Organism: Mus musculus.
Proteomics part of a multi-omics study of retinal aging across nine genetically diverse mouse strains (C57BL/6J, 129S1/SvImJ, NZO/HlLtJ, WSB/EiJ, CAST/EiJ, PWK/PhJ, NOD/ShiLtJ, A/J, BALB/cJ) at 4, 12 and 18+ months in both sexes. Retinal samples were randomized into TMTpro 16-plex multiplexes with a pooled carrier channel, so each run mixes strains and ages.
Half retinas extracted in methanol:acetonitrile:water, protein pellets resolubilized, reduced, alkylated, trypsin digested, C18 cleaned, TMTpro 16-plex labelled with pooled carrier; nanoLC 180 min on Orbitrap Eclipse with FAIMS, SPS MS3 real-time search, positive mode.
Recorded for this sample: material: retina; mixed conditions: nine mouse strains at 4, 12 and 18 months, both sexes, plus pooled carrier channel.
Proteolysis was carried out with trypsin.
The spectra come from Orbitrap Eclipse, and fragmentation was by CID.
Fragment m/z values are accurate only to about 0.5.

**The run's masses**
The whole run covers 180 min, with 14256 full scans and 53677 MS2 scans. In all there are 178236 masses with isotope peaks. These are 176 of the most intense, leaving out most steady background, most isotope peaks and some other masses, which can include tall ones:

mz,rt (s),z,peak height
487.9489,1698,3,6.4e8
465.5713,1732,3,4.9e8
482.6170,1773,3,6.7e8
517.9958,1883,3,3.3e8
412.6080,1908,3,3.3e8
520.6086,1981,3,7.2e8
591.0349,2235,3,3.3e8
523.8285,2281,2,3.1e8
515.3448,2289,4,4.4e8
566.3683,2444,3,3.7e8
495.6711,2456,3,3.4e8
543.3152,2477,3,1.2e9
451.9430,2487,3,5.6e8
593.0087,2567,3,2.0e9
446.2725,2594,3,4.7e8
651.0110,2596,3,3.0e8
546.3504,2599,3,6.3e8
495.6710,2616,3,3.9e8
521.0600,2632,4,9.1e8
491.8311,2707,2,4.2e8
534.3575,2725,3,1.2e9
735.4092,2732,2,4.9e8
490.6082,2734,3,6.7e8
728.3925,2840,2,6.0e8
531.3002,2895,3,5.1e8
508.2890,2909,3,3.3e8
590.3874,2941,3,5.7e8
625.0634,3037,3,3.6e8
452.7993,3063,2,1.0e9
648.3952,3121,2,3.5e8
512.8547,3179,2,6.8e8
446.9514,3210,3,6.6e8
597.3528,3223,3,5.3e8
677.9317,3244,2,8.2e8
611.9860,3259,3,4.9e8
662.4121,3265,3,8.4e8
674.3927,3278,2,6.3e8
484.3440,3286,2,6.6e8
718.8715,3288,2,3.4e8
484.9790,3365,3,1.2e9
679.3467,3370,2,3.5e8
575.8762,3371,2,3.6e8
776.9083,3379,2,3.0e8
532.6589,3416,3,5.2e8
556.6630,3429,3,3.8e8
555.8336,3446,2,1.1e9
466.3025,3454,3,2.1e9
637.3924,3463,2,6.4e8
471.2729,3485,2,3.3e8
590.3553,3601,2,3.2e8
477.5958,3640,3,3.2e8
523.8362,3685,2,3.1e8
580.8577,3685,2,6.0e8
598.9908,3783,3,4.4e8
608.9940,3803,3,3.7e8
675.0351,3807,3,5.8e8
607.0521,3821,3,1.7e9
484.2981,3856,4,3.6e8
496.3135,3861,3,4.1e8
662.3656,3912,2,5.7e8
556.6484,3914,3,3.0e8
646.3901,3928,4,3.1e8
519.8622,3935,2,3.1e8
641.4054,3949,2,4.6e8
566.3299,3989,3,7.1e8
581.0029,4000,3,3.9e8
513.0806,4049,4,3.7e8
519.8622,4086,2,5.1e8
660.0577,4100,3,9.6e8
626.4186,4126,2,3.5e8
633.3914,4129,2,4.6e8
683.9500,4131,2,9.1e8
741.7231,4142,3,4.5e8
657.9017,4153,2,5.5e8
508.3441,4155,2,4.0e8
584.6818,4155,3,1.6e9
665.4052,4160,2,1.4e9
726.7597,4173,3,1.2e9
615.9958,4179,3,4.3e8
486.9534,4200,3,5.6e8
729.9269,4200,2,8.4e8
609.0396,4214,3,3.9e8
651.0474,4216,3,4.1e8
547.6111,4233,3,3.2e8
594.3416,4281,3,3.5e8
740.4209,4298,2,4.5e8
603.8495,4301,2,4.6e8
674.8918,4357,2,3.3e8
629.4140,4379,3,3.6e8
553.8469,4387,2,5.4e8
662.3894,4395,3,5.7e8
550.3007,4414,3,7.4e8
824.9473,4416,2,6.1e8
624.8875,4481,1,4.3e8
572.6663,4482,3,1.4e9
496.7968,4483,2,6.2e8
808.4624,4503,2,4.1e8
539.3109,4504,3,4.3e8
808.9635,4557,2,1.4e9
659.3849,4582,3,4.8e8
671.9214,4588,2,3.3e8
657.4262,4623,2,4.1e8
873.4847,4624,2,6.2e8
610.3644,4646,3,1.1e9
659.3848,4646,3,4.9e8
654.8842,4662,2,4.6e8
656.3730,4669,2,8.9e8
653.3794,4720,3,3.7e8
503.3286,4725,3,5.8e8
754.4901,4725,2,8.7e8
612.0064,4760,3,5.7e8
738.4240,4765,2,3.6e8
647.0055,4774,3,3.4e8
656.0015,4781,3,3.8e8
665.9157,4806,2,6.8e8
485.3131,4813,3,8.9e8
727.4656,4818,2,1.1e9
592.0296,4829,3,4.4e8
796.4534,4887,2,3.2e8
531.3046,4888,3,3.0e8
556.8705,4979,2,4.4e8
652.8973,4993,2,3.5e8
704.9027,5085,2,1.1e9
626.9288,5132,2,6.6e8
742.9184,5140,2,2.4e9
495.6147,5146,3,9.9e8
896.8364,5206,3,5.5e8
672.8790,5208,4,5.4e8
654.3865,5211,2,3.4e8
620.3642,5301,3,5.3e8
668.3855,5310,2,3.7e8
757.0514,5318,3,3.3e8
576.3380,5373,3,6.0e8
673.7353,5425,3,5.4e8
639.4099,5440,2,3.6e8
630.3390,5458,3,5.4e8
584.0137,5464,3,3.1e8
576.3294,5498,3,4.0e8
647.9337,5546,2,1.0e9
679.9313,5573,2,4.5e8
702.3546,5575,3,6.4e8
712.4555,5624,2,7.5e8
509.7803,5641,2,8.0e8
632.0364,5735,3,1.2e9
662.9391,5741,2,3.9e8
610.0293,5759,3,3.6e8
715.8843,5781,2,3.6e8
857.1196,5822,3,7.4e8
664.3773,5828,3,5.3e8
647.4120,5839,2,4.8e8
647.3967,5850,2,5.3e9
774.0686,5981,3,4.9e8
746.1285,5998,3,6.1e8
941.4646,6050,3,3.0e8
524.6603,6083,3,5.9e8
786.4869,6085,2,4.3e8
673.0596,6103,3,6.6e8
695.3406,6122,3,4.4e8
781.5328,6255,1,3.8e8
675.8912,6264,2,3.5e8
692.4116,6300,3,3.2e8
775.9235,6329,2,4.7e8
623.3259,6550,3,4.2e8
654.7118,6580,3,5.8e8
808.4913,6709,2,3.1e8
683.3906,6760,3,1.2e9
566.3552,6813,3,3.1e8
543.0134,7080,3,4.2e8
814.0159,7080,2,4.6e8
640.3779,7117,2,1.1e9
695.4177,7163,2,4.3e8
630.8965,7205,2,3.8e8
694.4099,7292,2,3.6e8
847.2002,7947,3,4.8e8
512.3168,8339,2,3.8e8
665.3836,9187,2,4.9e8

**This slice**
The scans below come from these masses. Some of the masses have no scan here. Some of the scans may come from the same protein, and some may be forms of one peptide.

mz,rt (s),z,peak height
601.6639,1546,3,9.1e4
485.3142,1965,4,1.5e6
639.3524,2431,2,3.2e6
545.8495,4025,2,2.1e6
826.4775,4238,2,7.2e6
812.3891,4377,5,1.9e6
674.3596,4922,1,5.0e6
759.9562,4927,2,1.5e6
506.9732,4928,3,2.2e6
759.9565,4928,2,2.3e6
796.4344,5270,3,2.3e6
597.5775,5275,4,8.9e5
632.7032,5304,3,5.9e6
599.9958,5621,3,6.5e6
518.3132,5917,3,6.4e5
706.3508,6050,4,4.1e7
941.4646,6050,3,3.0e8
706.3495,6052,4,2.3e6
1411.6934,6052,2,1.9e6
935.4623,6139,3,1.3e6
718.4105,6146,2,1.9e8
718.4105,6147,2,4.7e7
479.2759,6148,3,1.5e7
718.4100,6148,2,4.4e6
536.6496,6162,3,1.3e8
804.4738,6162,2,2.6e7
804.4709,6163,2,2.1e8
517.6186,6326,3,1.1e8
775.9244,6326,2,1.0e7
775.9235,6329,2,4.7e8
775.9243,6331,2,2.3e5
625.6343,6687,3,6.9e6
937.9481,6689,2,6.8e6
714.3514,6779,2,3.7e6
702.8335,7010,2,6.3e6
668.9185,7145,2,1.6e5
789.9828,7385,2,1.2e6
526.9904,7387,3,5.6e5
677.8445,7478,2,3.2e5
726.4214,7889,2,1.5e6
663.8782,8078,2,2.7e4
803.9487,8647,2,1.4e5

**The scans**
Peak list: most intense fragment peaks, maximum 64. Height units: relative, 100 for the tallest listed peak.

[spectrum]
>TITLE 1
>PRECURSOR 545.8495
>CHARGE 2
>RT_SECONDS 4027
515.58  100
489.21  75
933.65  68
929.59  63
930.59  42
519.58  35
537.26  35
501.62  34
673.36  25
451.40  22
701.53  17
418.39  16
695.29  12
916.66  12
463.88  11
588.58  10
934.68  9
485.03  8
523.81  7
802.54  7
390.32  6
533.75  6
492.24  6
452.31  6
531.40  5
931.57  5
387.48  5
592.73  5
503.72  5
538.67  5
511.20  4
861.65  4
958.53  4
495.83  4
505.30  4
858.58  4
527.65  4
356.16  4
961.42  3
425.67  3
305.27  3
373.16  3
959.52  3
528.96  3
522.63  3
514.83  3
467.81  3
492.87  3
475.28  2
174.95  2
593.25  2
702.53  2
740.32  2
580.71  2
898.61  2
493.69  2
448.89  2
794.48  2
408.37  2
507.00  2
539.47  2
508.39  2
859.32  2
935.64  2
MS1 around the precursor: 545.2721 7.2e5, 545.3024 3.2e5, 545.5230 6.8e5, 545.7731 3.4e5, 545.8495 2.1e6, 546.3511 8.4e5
Top hit: (+304.21)-LLAVTGGR
Est. probability: 0.60
Close rivals: (+304.21)-LIGISQR - 0.40
More than one peptide fits the precursor and some of the fragments.
Protein: Lon protease homolog, mitochondrial (Lonp1, Q8CGK3), if the peptide is right
Matched peaks (best match): 489.21 -> y5+, 537.26 -> p-H2O++, 673.36 -> y7+, 701.53 -> b4+, 418.39 -> b1+, 916.66 -> b7+, 802.54 -> b5+, 531.40 -> b2+, 373.16 -> y4-NH3+, 702.53 -> b4+ isotope, 898.61 -> b7-H2O+

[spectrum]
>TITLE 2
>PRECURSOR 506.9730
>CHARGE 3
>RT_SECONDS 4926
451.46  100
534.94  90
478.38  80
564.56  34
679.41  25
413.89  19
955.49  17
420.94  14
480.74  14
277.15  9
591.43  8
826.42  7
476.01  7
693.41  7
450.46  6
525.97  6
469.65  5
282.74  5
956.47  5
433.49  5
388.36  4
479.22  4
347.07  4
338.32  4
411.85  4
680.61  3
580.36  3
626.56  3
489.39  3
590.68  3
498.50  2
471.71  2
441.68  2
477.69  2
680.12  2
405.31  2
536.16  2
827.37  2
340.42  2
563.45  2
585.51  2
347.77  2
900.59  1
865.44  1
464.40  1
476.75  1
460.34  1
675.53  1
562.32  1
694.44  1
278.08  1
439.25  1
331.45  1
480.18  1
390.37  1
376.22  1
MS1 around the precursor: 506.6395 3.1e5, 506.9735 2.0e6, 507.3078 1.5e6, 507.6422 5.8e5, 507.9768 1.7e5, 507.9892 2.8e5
Top hit: (+304.21)-SSTVFELK(+304.21)
Est. probability: 0.99
Protein: Elongin-B (Elob, P62869)
Matched peaks: 451.46 -> y1+ or a2+, 534.94 -> b7++, 478.38 -> b6++, 564.56 -> y7++, 679.41 -> b4+, 413.89 -> b5++, 955.49 -> b6+, 420.94 -> y4++, 826.42 -> b5+, 693.41 -> y3+, 282.74 -> y2++, 956.47 -> b6+ isotope, 580.36 -> b3+, 827.37 -> b5+ isotope, 694.44 -> y3+ isotope

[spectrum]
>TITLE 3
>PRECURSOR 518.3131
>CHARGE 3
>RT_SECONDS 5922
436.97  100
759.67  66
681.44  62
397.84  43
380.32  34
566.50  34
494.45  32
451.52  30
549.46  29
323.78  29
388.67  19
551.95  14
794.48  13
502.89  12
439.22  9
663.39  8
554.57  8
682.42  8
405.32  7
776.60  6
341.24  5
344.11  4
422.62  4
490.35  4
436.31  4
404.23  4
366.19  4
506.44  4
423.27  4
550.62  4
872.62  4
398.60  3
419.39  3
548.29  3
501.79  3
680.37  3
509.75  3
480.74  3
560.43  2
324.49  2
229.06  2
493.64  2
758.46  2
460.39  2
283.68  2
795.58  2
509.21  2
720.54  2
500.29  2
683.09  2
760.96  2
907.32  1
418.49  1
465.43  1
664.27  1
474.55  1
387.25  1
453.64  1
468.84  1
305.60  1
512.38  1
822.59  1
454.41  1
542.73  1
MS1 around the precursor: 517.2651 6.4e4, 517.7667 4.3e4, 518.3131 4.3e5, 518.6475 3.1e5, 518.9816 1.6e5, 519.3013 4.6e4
Top hit: (+304.21)-PFPIIDDK(+304.21)
Est. probability: 0.99
Protein: Peroxiredoxin-6 (Prdx6, O08709)
Matched peaks: 436.97 -> b5++, 759.67 -> b4+, 681.44 -> y3+, 397.84 -> y4++, 380.32 -> b4++, 566.50 -> y2+, 494.45 -> b6++, 451.52 -> y1+, 549.46 -> b2+, 323.78 -> b3++, 551.95 -> b7++, 794.48 -> y4+, 502.89 -> y6++, 663.39 -> y3-H2O+, 682.42 -> y3+ isotope, 776.60 -> y4-H2O+, 550.62 -> b2+ isotope, 872.62 -> b5+, 795.58 -> y4+ isotope, 664.27 -> y3-H2O+ isotope

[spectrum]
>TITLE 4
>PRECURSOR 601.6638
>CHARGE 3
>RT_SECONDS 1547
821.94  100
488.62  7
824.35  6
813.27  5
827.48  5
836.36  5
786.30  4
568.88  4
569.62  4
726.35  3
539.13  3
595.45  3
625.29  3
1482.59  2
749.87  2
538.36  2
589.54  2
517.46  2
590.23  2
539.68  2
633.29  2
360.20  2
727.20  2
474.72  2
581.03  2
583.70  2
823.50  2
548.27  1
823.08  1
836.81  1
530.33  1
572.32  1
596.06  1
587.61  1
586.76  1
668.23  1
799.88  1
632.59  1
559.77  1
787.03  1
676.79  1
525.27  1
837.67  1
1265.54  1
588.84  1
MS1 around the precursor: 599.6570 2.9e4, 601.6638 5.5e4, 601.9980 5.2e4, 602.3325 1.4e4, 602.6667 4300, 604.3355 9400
Top hit: (+304.21)-REEQETTSSK(+304.21)
Est. probability: 0.99
Protein: Nucleoprotein TPR (Tpr, F6ZDS4)
Matched peaks: 488.62 -> b5++, 827.48 -> y5+, 726.35 -> y4+, 539.13 -> b6++, 625.29 -> y3+, 538.36 -> y2+, 589.54 -> b7++, 590.23 -> b2+, 727.20 -> y4+ isotope, 1265.54 -> b8+

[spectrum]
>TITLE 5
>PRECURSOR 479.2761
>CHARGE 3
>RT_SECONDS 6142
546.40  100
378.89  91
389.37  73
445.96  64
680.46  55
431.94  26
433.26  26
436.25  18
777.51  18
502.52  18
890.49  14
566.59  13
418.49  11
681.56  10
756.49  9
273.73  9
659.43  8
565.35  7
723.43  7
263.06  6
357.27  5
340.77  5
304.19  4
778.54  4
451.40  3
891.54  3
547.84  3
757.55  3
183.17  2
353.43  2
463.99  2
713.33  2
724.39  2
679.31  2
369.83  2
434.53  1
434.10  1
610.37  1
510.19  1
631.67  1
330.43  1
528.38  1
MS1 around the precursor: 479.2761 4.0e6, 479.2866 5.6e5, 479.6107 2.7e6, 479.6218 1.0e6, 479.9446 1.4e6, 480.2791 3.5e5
Top hit: (+304.21)-LFDPIIEER
Est. probability: 0.99
Protein: Creatine kinase B-type (Ckb, Q04447)
Matched peaks: 546.40 -> y4+, 378.89 -> y6++, 389.37 -> b4++, 445.96 -> b5++, 680.46 -> b3+, 433.26 -> y3+, 436.25 -> y7++, 777.51 -> b4+, 502.52 -> b6++, 890.49 -> b5+, 418.49 -> b1+, 681.56 -> b3+ isotope, 756.49 -> y6+, 273.73 -> y4++, 659.43 -> y5+, 565.35 -> b2+, 340.77 -> b3++, 304.19 -> y2+, 778.54 -> b4+ isotope, 891.54 -> b5+ isotope, 757.55 -> y6+ isotope, 434.10 -> y3+ isotope

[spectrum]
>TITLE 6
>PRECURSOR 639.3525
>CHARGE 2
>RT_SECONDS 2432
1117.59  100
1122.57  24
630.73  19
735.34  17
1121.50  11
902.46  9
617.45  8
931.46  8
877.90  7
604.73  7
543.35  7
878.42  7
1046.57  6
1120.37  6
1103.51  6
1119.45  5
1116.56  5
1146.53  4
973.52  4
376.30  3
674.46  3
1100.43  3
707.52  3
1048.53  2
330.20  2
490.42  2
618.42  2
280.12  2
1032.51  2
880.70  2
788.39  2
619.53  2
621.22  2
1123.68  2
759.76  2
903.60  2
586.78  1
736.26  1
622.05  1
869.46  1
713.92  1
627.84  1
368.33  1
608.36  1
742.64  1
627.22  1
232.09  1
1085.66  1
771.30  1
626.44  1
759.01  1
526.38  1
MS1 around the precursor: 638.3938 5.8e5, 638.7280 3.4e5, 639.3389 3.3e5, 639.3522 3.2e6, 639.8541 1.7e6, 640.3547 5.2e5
Top hit: (+304.21)-ANNMPVTAR
Est. probability: 0.99
Protein: a variant or close relative of Peroxiredoxin-6 (Prdx6, O08709)
Matched peaks: 735.34 -> b4+, 902.46 -> y8+, 931.46 -> b6+, 543.35 -> y5+, 1103.51 -> b8+, 376.30 -> b1+, 674.46 -> y6+, 707.52 -> a4+, 330.20 -> y3-NH3+, 490.42 -> b2+, 903.60 -> y8+ isotope, 736.26 -> b4+ isotope

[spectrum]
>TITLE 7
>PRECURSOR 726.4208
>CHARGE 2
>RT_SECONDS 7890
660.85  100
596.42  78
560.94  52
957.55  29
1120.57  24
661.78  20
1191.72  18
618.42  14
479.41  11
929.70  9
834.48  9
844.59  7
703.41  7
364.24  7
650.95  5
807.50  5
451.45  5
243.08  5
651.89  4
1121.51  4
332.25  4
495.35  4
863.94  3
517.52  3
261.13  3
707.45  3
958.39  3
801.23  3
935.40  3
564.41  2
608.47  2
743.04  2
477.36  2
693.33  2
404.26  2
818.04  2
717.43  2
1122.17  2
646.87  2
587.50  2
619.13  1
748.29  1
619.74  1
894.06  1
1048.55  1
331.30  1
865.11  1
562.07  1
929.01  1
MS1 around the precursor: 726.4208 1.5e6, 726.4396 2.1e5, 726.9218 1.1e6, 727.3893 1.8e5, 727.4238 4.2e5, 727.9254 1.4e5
Top hit: (+304.21)-VLTPELYAEL
Est. probability: 0.99
Protein: Creatine kinase B-type (Ckb, Q04447)
Matched peaks: 957.55 -> b6+, 1120.57 -> b7+, 1191.72 -> b8+, 618.42 -> b3+, 929.70 -> a6+, 834.48 -> y7+, 844.59 -> b5+, 243.08 -> y2-H2O+, 1121.51 -> b7+ isotope, 332.25 -> y3+, 495.35 -> y4+, 517.52 -> b2+, 261.13 -> y2+, 958.39 -> b6+ isotope, 935.40 -> y8+, 608.47 -> y5+, 477.36 -> y4-H2O+

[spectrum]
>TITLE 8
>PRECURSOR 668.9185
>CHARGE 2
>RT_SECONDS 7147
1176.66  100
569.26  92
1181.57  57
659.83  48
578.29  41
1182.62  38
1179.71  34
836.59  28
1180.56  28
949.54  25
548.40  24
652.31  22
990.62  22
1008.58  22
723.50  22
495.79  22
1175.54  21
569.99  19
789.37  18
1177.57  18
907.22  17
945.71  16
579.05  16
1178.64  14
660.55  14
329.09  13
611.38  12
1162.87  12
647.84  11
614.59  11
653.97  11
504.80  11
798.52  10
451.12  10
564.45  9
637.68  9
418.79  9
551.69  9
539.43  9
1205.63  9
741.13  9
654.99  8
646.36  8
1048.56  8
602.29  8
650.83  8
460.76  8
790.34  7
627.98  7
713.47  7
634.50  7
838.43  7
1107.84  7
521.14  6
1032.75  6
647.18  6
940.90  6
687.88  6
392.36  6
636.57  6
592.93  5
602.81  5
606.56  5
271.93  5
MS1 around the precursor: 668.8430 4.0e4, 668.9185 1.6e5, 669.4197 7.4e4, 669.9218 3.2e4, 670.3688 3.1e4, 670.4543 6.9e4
Top hit: (+304.21)-SFLALLVNR
Est. probability: 0.99
Protein: Ectopic P granules protein 5 homolog (Epg5, Q80TA9)
Matched peaks: 659.83 -> p-H2O++, 836.59 -> b5+, 949.54 -> b6+, 652.31 -> b3+, 723.50 -> b4+, 945.71 -> y8+, 1162.87 -> b8+, 614.59 -> y5+, 798.52 -> y7+, 539.43 -> b2+, 1048.56 -> b7+, 634.50 -> b3-H2O+, 392.36 -> b1+

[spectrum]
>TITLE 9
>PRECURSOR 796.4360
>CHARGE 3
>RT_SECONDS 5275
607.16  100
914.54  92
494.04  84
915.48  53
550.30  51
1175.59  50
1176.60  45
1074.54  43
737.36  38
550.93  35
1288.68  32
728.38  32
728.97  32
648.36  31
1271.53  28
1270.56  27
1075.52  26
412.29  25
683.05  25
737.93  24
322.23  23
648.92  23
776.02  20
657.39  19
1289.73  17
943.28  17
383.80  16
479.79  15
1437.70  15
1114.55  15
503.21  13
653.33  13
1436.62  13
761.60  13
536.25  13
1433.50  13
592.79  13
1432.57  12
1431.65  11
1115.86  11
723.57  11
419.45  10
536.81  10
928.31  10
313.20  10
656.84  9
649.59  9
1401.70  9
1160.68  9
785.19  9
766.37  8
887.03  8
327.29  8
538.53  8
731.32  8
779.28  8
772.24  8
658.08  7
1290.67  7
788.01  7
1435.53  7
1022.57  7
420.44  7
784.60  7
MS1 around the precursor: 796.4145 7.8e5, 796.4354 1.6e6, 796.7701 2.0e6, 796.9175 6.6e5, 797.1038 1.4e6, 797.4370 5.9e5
Top hit: (+304.21)-NPHLGYILTC(+57.02)PSNLGTGLR
Est. probability: 0.99
Protein: Creatine kinase B-type (Ckb, Q04447)
Matched peaks: 607.16 -> b8++, 914.54 -> y9+, 494.04 -> b6++, 915.48 -> y9+ isotope, 550.30 -> b7++, 1175.59 -> y11+, 1176.60 -> y11+ isotope, 1074.54 -> y10+, 737.36 -> b10++, 1288.68 -> y12+, 728.38 -> b10-H2O++, 1075.52 -> y10+ isotope, 412.29 -> b5++, 657.39 -> b9++ or y18+++, 1289.73 -> y12+ isotope, 943.28 -> b14++, 383.80 -> b4++, 503.21 -> y5+, 653.33 -> b3+, 419.45 -> b1+, 1401.70 -> y13+, 766.37 -> b4+, 327.29 -> b3++ or y3-H2O+

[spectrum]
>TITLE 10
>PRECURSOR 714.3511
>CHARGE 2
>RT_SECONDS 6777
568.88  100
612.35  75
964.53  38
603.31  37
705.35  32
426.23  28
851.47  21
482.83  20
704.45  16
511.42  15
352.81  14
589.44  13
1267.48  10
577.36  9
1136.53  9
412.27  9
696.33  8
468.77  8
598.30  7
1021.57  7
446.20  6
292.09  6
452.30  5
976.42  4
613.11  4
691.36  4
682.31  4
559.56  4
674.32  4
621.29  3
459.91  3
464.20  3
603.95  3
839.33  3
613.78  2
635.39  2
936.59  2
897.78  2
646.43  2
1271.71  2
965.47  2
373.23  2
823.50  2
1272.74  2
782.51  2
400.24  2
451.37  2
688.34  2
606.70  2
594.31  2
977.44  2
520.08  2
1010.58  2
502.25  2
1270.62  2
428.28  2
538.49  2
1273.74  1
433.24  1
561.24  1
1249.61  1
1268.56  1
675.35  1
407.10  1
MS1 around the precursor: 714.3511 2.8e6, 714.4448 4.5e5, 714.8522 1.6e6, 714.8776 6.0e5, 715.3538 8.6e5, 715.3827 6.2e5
Top hit: (+304.21)-FHDFLGDSW
Est. probability: 0.99
Protein: Peroxiredoxin-6 (Prdx6, O08709)
Matched peaks: 568.88 -> b7++, 612.35 -> b8++, 964.53 -> b5+, 603.31 -> b8-H2O++, 705.35 -> p-H2O++, 426.23 -> b4++, 851.47 -> b4+, 482.83 -> b5++, 704.45 -> b3+, 511.42 -> b6++, 589.44 -> b2+, 577.36 -> y5+, 1136.53 -> b7+, 1021.57 -> b6+, 446.20 -> y4-H2O+, 292.09 -> y2+, 452.30 -> b1+, 976.42 -> y8+, 464.20 -> y4+, 839.33 -> y7+, 936.59 -> a5+, 965.47 -> b5+ isotope, 823.50 -> a4+, 977.44 -> y8+ isotope

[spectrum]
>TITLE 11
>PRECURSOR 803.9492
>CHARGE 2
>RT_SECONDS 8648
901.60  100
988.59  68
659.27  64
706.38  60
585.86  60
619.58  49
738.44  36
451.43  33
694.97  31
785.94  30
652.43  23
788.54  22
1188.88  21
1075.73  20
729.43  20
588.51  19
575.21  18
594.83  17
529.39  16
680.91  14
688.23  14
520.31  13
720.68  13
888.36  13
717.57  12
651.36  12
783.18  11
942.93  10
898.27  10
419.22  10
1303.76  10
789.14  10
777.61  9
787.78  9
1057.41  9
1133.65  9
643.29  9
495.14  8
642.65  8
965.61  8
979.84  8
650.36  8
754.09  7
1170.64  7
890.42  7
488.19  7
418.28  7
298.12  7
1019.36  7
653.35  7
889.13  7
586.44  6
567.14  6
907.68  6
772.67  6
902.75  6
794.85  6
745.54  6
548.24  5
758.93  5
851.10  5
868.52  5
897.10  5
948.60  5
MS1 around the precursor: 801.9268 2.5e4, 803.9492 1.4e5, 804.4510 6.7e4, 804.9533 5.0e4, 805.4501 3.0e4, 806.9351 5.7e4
Top hit: (+304.21)-LAVEALSSLDGDL
Est. probability: 0.99
Protein: Creatine kinase B-type (Ckb, Q04447)
Matched peaks: 901.60 -> b6+, 988.59 -> b7+, 706.38 -> y7+, 619.58 -> y6+, 788.54 -> b5+, 1188.88 -> b9+, 1075.73 -> b8+, 588.51 -> b3+, 717.57 -> b4+, 419.22 -> y4+, 1303.76 -> b10+, 890.42 -> y9+, 418.28 -> b1+, 902.75 -> b6+ isotope

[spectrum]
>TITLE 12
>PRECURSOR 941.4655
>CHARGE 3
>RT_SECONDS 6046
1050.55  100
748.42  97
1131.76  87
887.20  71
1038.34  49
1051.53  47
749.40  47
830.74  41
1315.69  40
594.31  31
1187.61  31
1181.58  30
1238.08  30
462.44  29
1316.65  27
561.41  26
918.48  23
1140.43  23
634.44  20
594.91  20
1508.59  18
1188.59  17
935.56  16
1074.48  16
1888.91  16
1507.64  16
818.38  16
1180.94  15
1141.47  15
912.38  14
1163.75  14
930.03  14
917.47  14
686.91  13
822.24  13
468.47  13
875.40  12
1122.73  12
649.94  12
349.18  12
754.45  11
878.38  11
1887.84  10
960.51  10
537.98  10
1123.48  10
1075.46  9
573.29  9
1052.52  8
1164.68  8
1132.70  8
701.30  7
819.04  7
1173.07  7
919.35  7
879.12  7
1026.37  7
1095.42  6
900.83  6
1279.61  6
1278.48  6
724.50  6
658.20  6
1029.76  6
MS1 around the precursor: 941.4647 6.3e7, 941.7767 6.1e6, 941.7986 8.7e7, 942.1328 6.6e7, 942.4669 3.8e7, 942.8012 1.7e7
Top hit: (+304.21)-TDLNPDNLQGGDDLDPNYVLSSR
Est. probability: 0.99
Protein: Creatine kinase B-type (Ckb, Q04447)
Matched peaks: 1050.55 -> y9+, 748.42 -> b4+, 1131.76 -> b18++, 887.20 -> b14++, 1038.34 -> y19++, 1051.53 -> y9+ isotope, 749.40 -> b4+ isotope, 830.74 -> b13++, 1315.69 -> b9+, 594.31 -> b8++, 1187.61 -> b8+, 1238.08 -> b20++, 462.44 -> y4+, 1316.65 -> b9+ isotope, 561.41 -> y5+, 918.48 -> y8-NH3+, 634.44 -> b3+, 1508.59 -> y14+ isotope, 1188.59 -> b8+ isotope, 935.56 -> y8+, 1074.48 -> b7+, 1507.64 -> y14+, 818.38 -> y15++, 1180.94 -> b19++, 1163.75 -> y10+, 917.47 -> y8-H2O+, 686.91 -> b10++, 468.47 -> y8++, 875.40 -> y16++, 1122.73 -> b18-H2O++, 349.18 -> y3+, 754.45 -> y14++, 1887.84 -> b15+, 960.51 -> b6+, 537.98 -> b7++, 1075.46 -> b7+ isotope, 1164.68 -> y10+ isotope, 919.35 -> y8-NH3+ isotope, 1095.42 -> y20++, 724.50 -> y6+

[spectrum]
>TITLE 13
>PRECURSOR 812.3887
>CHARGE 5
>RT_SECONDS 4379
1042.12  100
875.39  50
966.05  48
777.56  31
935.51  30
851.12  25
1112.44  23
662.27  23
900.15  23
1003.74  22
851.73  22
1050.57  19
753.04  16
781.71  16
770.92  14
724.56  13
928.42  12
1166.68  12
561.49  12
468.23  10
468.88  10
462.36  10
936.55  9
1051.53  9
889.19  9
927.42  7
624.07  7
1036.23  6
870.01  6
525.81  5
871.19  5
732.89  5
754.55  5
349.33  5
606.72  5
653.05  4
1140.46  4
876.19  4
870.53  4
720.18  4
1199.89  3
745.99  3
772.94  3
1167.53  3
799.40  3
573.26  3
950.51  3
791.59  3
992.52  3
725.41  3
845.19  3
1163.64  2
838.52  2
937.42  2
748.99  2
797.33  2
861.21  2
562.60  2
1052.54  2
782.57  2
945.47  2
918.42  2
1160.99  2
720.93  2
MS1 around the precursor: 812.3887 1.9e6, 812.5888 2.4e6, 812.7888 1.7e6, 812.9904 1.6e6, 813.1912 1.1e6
Compared with scan 12, this peptide measures about 1235.53 Da heavier. The peaks in common include that scan's y5+, y6+, y8+, y8++, y9+, y10+, y14++ and y16++.
Top hit: HGGYQPSDEHK(+304.21)TDLNPDNLQGGDDLDPNYVLSSR
Est. probability: 0.99
Protein: Creatine kinase B-type (Ckb, Q04447)
Matched peaks: 1042.12 -> b26+++, 875.39 -> y16++, 966.05 -> b24+++, 935.51 -> y8+, 1112.44 -> b28+++, 1003.74 -> b25+++, 1050.57 -> y9+, 770.92 -> b11++ or b18+++, 724.56 -> y6+, 1166.68 -> b29+++ or y29-H2O+++, 561.49 -> y5+, 468.23 -> y8++, 462.36 -> y4+, 936.55 -> y8+ isotope, 1051.53 -> y9+ isotope, 889.19 -> b22+++, 525.81 -> y9++, 754.55 -> y14++, 349.33 -> y3+, 992.52 -> b15++, 725.41 -> y6+ isotope, 1163.64 -> y10+, 838.52 -> y7+, 562.60 -> y5+ isotope

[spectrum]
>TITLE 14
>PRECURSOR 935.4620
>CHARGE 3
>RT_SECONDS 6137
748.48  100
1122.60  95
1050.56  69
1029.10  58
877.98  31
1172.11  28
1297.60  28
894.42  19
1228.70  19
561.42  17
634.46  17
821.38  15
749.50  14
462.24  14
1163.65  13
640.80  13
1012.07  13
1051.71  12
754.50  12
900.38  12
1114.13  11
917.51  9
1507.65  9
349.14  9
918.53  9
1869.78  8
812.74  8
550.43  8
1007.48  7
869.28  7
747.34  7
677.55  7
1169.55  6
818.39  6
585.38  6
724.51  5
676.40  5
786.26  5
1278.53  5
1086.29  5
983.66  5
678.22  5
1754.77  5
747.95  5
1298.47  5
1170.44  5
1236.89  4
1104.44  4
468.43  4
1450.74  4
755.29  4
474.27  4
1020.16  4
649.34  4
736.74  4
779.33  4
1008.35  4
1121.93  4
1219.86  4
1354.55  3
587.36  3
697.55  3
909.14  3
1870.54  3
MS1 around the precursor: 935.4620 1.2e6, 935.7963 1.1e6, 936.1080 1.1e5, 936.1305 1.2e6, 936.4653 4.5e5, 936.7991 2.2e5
Against scan 12, this peptide measures about 18.01 Da lighter. The peaks in common include that scan's y5+, y6+, y8++, y9+, y10+, y14+, y14++ and y15++. Shifted by that mass, divided by the ion's charge: that scan's b8+ to 1169.55, b9+ to 1297.60, b14++ to 877.98, b15+ to 1869.78, b18++ to 1122.60.
Top hit: (+304.21)-TDLNPD(-18.01)NLQGGDDLDPNYVLSSR
Est. probability: 0.85
Protein: Creatine kinase B-type (Ckb, Q04447)
Matched peaks: 748.48 -> b4+, 1122.60 -> b18++, 1050.56 -> y9+, 1029.10 -> y19++, 877.98 -> b14++, 1172.11 -> b19++, 1297.60 -> b9+, 1228.70 -> b20++, 561.42 -> y5+, 634.46 -> b3+, 821.38 -> b13++ or y7-NH3+, 749.50 -> b4+ isotope, 462.24 -> y4+, 1163.65 -> y10+, 1051.71 -> y9+ isotope, 754.50 -> y14++, 917.51 -> y8-H2O+, 1507.65 -> y14+, 349.14 -> y3+, 1869.78 -> b15+, 1169.55 -> b8+, 818.39 -> y15++, 724.51 -> y6+, 1278.53 -> y11+, 1086.29 -> y20++, 1754.77 -> b14+, 1298.47 -> b9+ isotope, 1170.44 -> b8+ isotope, 468.43 -> y8++, 1450.74 -> y13+, 1020.16 -> y19-H2O++, 1219.86 -> b20-H2O++, 1354.55 -> b10+

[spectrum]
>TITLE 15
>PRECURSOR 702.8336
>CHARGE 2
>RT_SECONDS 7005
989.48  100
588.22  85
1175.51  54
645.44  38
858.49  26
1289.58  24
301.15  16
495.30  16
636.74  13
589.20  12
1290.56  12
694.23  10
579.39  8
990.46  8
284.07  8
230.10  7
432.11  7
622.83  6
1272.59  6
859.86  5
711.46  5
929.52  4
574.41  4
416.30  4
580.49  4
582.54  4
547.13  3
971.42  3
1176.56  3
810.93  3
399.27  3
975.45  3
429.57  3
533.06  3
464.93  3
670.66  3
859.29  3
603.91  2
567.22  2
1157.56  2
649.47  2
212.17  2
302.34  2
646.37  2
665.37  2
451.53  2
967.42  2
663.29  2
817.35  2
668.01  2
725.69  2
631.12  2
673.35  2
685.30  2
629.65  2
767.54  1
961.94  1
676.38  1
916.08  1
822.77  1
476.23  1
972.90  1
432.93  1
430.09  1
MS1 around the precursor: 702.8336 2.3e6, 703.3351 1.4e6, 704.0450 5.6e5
Top hit: (+304.21)-NYEFMWNP
Est. probability: 0.99
Protein: Creatine kinase B-type (Ckb, Q04447)
Matched peaks: 989.48 -> b5+, 1175.51 -> b6+, 858.49 -> b4+, 1289.58 -> b7+, 1290.56 -> b7+ isotope, 990.46 -> b5+ isotope, 230.10 -> y2+, 1272.59 -> b7-NH3+, 711.46 -> b3+, 416.30 -> y3+, 582.54 -> b2+, 547.13 -> y4+, 971.42 -> b5-H2O+, 1176.56 -> b6+ isotope, 399.27 -> y3-NH3+, 1157.56 -> b6-H2O+

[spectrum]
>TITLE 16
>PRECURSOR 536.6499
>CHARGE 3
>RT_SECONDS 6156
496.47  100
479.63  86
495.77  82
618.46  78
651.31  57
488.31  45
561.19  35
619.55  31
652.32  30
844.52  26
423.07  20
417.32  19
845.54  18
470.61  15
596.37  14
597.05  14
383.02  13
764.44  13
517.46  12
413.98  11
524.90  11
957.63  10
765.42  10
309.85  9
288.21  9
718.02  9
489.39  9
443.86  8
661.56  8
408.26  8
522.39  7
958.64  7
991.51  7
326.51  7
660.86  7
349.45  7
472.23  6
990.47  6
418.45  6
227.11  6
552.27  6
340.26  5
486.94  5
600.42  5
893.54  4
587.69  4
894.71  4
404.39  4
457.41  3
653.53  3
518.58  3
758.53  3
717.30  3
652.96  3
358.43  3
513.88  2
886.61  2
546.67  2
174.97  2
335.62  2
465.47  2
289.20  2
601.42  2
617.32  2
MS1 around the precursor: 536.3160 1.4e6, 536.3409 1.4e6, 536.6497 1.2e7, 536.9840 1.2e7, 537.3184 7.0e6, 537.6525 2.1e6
Compared with scan 7, this peptide measures about 156.10 Da heavier. Shared peaks include scan 7's b2+, b3+, b5+ and b6+. Shifted by that mass: scan 7's y2+ to 417.32 (y3+ here), y3+ to 488.31 (y4+ here), y4+ to 651.31 (y5+ here), y5+ to 764.44 (y6+ here), y7+ to 990.47 (y8+ here).
Top hit: (+304.21)-VLTPELYAELR
Est. probability: 0.99
Protein: Creatine kinase B-type (Ckb, Q04447)
Matched peaks: 479.63 -> b6++, 495.77 -> y8++, 618.46 -> b3+, 651.31 -> y5+, 488.31 -> y4+, 561.19 -> b7++, 619.55 -> b3+ isotope, 652.32 -> y5+ isotope, 844.52 -> b5+, 423.07 -> b5++, 417.32 -> y3+, 845.54 -> b5+ isotope, 470.61 -> b6-H2O++, 596.37 -> b8++, 383.02 -> y6++, 764.44 -> y6+, 517.46 -> b2+, 413.98 -> b5-H2O++, 957.63 -> b6+, 309.85 -> b3++, 288.21 -> y2+, 958.64 -> b6+ isotope, 660.86 -> b9++, 990.47 -> y8+, 418.45 -> y3+ isotope, 600.42 -> b3-H2O+, 893.54 -> y7+, 404.39 -> b1+, 518.58 -> b2+ isotope, 601.42 -> b3-H2O+ isotope

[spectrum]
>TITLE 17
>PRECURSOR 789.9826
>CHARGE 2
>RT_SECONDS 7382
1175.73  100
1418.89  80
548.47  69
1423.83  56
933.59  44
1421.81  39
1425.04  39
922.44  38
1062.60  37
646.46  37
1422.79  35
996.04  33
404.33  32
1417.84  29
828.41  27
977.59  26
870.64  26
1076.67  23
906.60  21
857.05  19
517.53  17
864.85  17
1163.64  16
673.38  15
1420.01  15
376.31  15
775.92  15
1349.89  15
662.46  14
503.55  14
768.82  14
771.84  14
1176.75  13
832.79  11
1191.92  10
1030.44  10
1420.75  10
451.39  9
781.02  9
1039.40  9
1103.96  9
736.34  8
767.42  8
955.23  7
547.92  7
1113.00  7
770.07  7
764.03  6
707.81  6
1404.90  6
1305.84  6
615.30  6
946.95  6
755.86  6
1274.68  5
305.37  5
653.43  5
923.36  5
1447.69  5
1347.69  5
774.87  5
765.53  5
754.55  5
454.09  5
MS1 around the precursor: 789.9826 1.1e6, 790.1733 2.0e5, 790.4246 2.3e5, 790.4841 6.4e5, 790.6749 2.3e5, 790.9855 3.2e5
Top hit: (+304.21)-VLEFIAVSQLR
Est. probability: 0.99
Protein: Lon protease homolog, mitochondrial (Lonp1, Q8CGK3)
Matched peaks: 1175.73 -> y10+, 933.59 -> y8+, 1062.60 -> y9+, 646.46 -> b3+, 404.33 -> b1+, 977.59 -> b6+, 1076.67 -> b7+, 906.60 -> b5+, 517.53 -> b2+, 1163.64 -> b8+, 673.38 -> y6+, 376.31 -> a1+, 1176.75 -> y10+ isotope, 781.02 -> p-H2O++, 1404.90 -> b10+, 1274.68 -> b9-NH3+, 765.53 -> a4+

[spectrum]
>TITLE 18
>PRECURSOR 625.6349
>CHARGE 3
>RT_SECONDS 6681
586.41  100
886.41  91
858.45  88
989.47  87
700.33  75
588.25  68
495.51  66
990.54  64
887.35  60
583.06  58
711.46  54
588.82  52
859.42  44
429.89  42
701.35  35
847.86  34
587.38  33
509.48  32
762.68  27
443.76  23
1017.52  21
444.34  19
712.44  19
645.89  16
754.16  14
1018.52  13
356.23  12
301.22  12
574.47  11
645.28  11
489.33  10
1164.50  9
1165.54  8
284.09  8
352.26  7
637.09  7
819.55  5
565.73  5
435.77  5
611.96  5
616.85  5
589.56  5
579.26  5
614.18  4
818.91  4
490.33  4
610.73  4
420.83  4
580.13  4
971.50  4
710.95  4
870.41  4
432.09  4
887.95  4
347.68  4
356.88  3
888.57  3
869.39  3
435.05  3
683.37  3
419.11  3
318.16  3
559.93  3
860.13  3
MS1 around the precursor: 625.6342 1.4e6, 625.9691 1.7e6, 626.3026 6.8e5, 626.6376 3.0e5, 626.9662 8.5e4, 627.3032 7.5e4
Against scan 15, the neutral mass is about 470.23 Da heavier. Recurring here: that scan's b3+, b4+ and b5+. Moved by the same mass: that scan's y2+ to 700.33 (y6+ here), y3+ to 886.41 (y7+ here), y4+ to 1017.52 (y8+ here).
Top hit: (+304.21)-NYEFMWNPHLGY
Est. probability: 0.99
Protein: Creatine kinase B-type (Ckb, Q04447)
Matched peaks: 586.41 -> y5+, 886.41 -> y7+, 858.45 -> b4+, 989.47 -> b5+, 700.33 -> y6+, 588.25 -> b6++, 990.54 -> b5+ isotope, 887.35 -> y7+ isotope, 583.06 -> y9++, 711.46 -> b3+, 859.42 -> b4+ isotope, 701.35 -> y6+ isotope, 847.86 -> b11++, 587.38 -> y5+ isotope, 509.48 -> y8++, 762.68 -> b9++, 443.76 -> y7++, 1017.52 -> y8+, 712.44 -> b3+ isotope, 1018.52 -> y8+ isotope, 356.23 -> b3++, 574.47 -> y9-NH3++, 645.28 -> b7++, 489.33 -> y4+, 1164.50 -> y9+, 352.26 -> y3+, 579.26 -> b6-H2O++, 818.91 -> b10++, 490.33 -> y4+ isotope, 971.50 -> b5-H2O+, 869.39 -> y7-NH3+

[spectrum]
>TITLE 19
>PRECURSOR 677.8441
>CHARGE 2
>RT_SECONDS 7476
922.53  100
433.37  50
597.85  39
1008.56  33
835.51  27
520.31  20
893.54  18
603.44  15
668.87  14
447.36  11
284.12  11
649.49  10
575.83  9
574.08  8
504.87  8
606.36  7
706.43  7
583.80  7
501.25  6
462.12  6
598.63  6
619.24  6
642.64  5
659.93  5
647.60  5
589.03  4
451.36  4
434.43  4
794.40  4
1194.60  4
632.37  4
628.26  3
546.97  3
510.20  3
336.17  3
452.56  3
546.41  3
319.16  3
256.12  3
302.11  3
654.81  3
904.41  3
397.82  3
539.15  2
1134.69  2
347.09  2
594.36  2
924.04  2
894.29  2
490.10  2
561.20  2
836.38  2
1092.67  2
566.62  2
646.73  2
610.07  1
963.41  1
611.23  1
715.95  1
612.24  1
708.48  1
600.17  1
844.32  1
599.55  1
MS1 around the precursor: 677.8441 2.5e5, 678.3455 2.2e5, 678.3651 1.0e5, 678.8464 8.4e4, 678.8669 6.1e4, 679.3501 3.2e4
Top hit: (+304.21)-STGVWSPWM
Est. probability: 0.99
Protein: Arylsulfatase B (Arsb, P50429)
Matched peaks: 922.53 -> b6+, 433.37 -> y3+, 835.51 -> b5+, 520.31 -> y4+, 668.87 -> p-H2O++, 649.49 -> b4+, 706.43 -> y5+, 434.43 -> y3+ isotope, 336.17 -> y2+, 319.16 -> y2-NH3+, 836.38 -> b5+ isotope

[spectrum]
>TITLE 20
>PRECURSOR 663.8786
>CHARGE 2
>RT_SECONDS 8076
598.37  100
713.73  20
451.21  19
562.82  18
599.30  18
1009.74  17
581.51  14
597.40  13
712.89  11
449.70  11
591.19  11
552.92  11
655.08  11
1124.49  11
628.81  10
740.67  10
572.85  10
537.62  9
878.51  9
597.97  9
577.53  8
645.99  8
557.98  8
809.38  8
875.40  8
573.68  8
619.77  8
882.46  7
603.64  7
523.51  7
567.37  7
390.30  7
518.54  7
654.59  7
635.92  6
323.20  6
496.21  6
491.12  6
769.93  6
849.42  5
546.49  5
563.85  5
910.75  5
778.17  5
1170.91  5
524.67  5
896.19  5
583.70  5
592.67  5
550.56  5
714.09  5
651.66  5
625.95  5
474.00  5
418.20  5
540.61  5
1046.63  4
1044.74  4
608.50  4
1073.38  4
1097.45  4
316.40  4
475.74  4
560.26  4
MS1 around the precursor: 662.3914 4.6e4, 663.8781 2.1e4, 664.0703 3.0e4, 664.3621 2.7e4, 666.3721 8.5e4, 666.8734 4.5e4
Top hit: (+304.21)-IYDLSIDAL
Est. probability: 0.85
Protein: E3 ubiquitin-protein ligase UBR4 (Ubr4, A2AN08)
Matched peaks: 1009.74 -> b6+, 581.51 -> b2+, 655.08 -> p-H2O++, 1124.49 -> b7+, 878.51 -> b5-H2O+, 809.38 -> b4+, 390.30 -> a1+, 418.20 -> b1+

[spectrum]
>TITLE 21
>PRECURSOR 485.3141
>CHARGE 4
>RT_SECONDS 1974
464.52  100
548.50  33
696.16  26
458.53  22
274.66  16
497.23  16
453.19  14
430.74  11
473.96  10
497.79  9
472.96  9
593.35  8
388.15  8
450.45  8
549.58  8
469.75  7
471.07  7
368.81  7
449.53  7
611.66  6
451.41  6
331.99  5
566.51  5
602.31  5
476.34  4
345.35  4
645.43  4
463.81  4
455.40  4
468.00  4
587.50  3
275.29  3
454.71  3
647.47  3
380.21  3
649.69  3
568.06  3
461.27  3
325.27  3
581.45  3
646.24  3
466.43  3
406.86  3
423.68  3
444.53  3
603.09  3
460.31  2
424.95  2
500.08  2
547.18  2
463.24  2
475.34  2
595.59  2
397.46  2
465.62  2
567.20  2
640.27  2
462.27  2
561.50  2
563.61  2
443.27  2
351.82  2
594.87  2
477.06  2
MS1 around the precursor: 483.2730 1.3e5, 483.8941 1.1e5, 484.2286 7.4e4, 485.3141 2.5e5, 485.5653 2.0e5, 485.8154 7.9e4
Top hit: no confident match

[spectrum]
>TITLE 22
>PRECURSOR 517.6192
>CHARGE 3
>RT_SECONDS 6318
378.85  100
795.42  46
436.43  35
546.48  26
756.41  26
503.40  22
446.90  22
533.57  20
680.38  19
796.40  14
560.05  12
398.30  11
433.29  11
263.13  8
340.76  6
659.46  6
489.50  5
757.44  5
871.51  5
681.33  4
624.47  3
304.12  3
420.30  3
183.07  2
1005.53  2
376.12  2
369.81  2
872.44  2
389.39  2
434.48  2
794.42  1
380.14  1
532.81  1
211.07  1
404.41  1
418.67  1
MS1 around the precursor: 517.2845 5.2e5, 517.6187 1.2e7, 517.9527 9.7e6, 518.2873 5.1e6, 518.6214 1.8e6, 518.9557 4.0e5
Relative to scan 5, the neutral mass is about 115.03 Da heavier. Recurring here: scan 5's y2+, y3+, y4+, y5+, y6+, y6++ and y7++. Moved by the same mass, divided by the ion's charge: that scan's b1+ to 533.57 (b2+ here), b2+ to 680.38 (b3+ here), b3+ to 795.42 (b4+ here), b3++ to 398.30 (b4++ here), b4++ to 446.90 (b5++ here).
Top hit: (+304.21)-DLFDPIIEER
Est. probability: 0.99
Protein: Creatine kinase B-type (Ckb, Q04447)
Matched peaks: 378.85 -> y6++, 795.42 -> b4+, 436.43 -> y7++, 546.48 -> y4+, 756.41 -> y6+, 503.40 -> b6++, 446.90 -> b5++, 533.57 -> b2+, 680.38 -> b3+, 796.40 -> b4+ isotope, 560.05 -> b7++, 398.30 -> b4++, 433.29 -> y3+, 340.76 -> b3++, 659.46 -> y5+, 757.44 -> y6+ isotope, 871.51 -> y7+, 681.33 -> b3+ isotope, 624.47 -> b8++, 304.12 -> y2+, 420.30 -> b1+, 1005.53 -> b6+, 369.81 -> y6-H2O++, 872.44 -> y7+ isotope, 434.48 -> y3+ isotope

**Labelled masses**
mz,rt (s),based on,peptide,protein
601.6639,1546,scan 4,(+304.21)-REEQETTSSK(+304.21),Tpr
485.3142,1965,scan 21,not assigned,-
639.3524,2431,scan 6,(+304.21)-ANNMPVTAR,a variant or close relative of Prdx6
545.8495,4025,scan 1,(+304.21)-LLAVTGGR (uncertain),"Lonp1, if the peptide is right"
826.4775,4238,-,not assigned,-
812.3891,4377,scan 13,HGGYQPSDEHK(+304.21)TDLNPDNLQGGDDLDPNYVLSSR,Ckb
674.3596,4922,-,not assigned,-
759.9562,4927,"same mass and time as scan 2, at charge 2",(+304.21)-SSTVFELK(+304.21),Elob
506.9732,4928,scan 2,(+304.21)-SSTVFELK(+304.21),Elob
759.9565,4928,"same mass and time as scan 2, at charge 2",(+304.21)-SSTVFELK(+304.21),Elob
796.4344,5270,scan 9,(+304.21)-NPHLGYILTC(+57.02)PSNLGTGLR,Ckb
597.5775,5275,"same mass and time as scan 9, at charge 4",(+304.21)-NPHLGYILTC(+57.02)PSNLGTGLR,Ckb
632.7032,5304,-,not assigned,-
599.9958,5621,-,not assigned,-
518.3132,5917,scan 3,(+304.21)-PFPIIDDK(+304.21),Prdx6
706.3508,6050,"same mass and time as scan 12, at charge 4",(+304.21)-TDLNPDNLQGGDDLDPNYVLSSR,Ckb
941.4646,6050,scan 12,(+304.21)-TDLNPDNLQGGDDLDPNYVLSSR,Ckb
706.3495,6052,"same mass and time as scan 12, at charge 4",(+304.21)-TDLNPDNLQGGDDLDPNYVLSSR,Ckb
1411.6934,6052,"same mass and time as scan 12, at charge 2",(+304.21)-TDLNPDNLQGGDDLDPNYVLSSR,Ckb
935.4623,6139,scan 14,(+304.21)-TDLNPD(-18.01)NLQGGDDLDPNYVLSSR,Ckb
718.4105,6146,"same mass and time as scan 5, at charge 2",(+304.21)-LFDPIIEER,Ckb
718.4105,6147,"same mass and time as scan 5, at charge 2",(+304.21)-LFDPIIEER,Ckb
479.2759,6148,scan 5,(+304.21)-LFDPIIEER,Ckb
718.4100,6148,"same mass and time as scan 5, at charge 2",(+304.21)-LFDPIIEER,Ckb
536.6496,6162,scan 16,(+304.21)-VLTPELYAELR,Ckb
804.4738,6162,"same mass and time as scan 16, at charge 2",(+304.21)-VLTPELYAELR,Ckb
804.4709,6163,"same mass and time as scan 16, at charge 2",(+304.21)-VLTPELYAELR,Ckb
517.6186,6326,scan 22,(+304.21)-DLFDPIIEER,Ckb
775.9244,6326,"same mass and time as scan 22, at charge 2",(+304.21)-DLFDPIIEER,Ckb
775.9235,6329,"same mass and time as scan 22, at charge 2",(+304.21)-DLFDPIIEER,Ckb
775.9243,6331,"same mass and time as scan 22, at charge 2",(+304.21)-DLFDPIIEER,Ckb
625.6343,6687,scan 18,(+304.21)-NYEFMWNPHLGY,Ckb
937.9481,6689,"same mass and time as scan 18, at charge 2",(+304.21)-NYEFMWNPHLGY,Ckb
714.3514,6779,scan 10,(+304.21)-FHDFLGDSW,Prdx6
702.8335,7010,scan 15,(+304.21)-NYEFMWNP,Ckb
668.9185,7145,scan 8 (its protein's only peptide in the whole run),(+304.21)-SFLALLVNR,Epg5 (rests on one peptide)
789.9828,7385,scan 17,(+304.21)-VLEFIAVSQLR,Lonp1
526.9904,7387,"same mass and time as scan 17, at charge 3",(+304.21)-VLEFIAVSQLR,Lonp1
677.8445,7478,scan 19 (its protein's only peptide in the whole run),(+304.21)-STGVWSPWM,Arsb (rests on one peptide)
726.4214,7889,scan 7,(+304.21)-VLTPELYAEL,Ckb
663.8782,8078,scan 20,(+304.21)-IYDLSIDAL,Ubr4
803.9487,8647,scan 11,(+304.21)-LAVEALSSLDGDL,Ckb

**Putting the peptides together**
- Scans 3, 6 and 10: 3 peptides of Peroxiredoxin-6 (Prdx6, O08709) or of its close relatives.
- Scans 5, 7, 9, 11, 12, 13, 14, 15, 16, 18 and 22: 10 peptides of Creatine kinase B-type (Ckb, Q04447). These scans cover residues 33-43, 87-130, 157-169 and 268-292 of its 381 residues.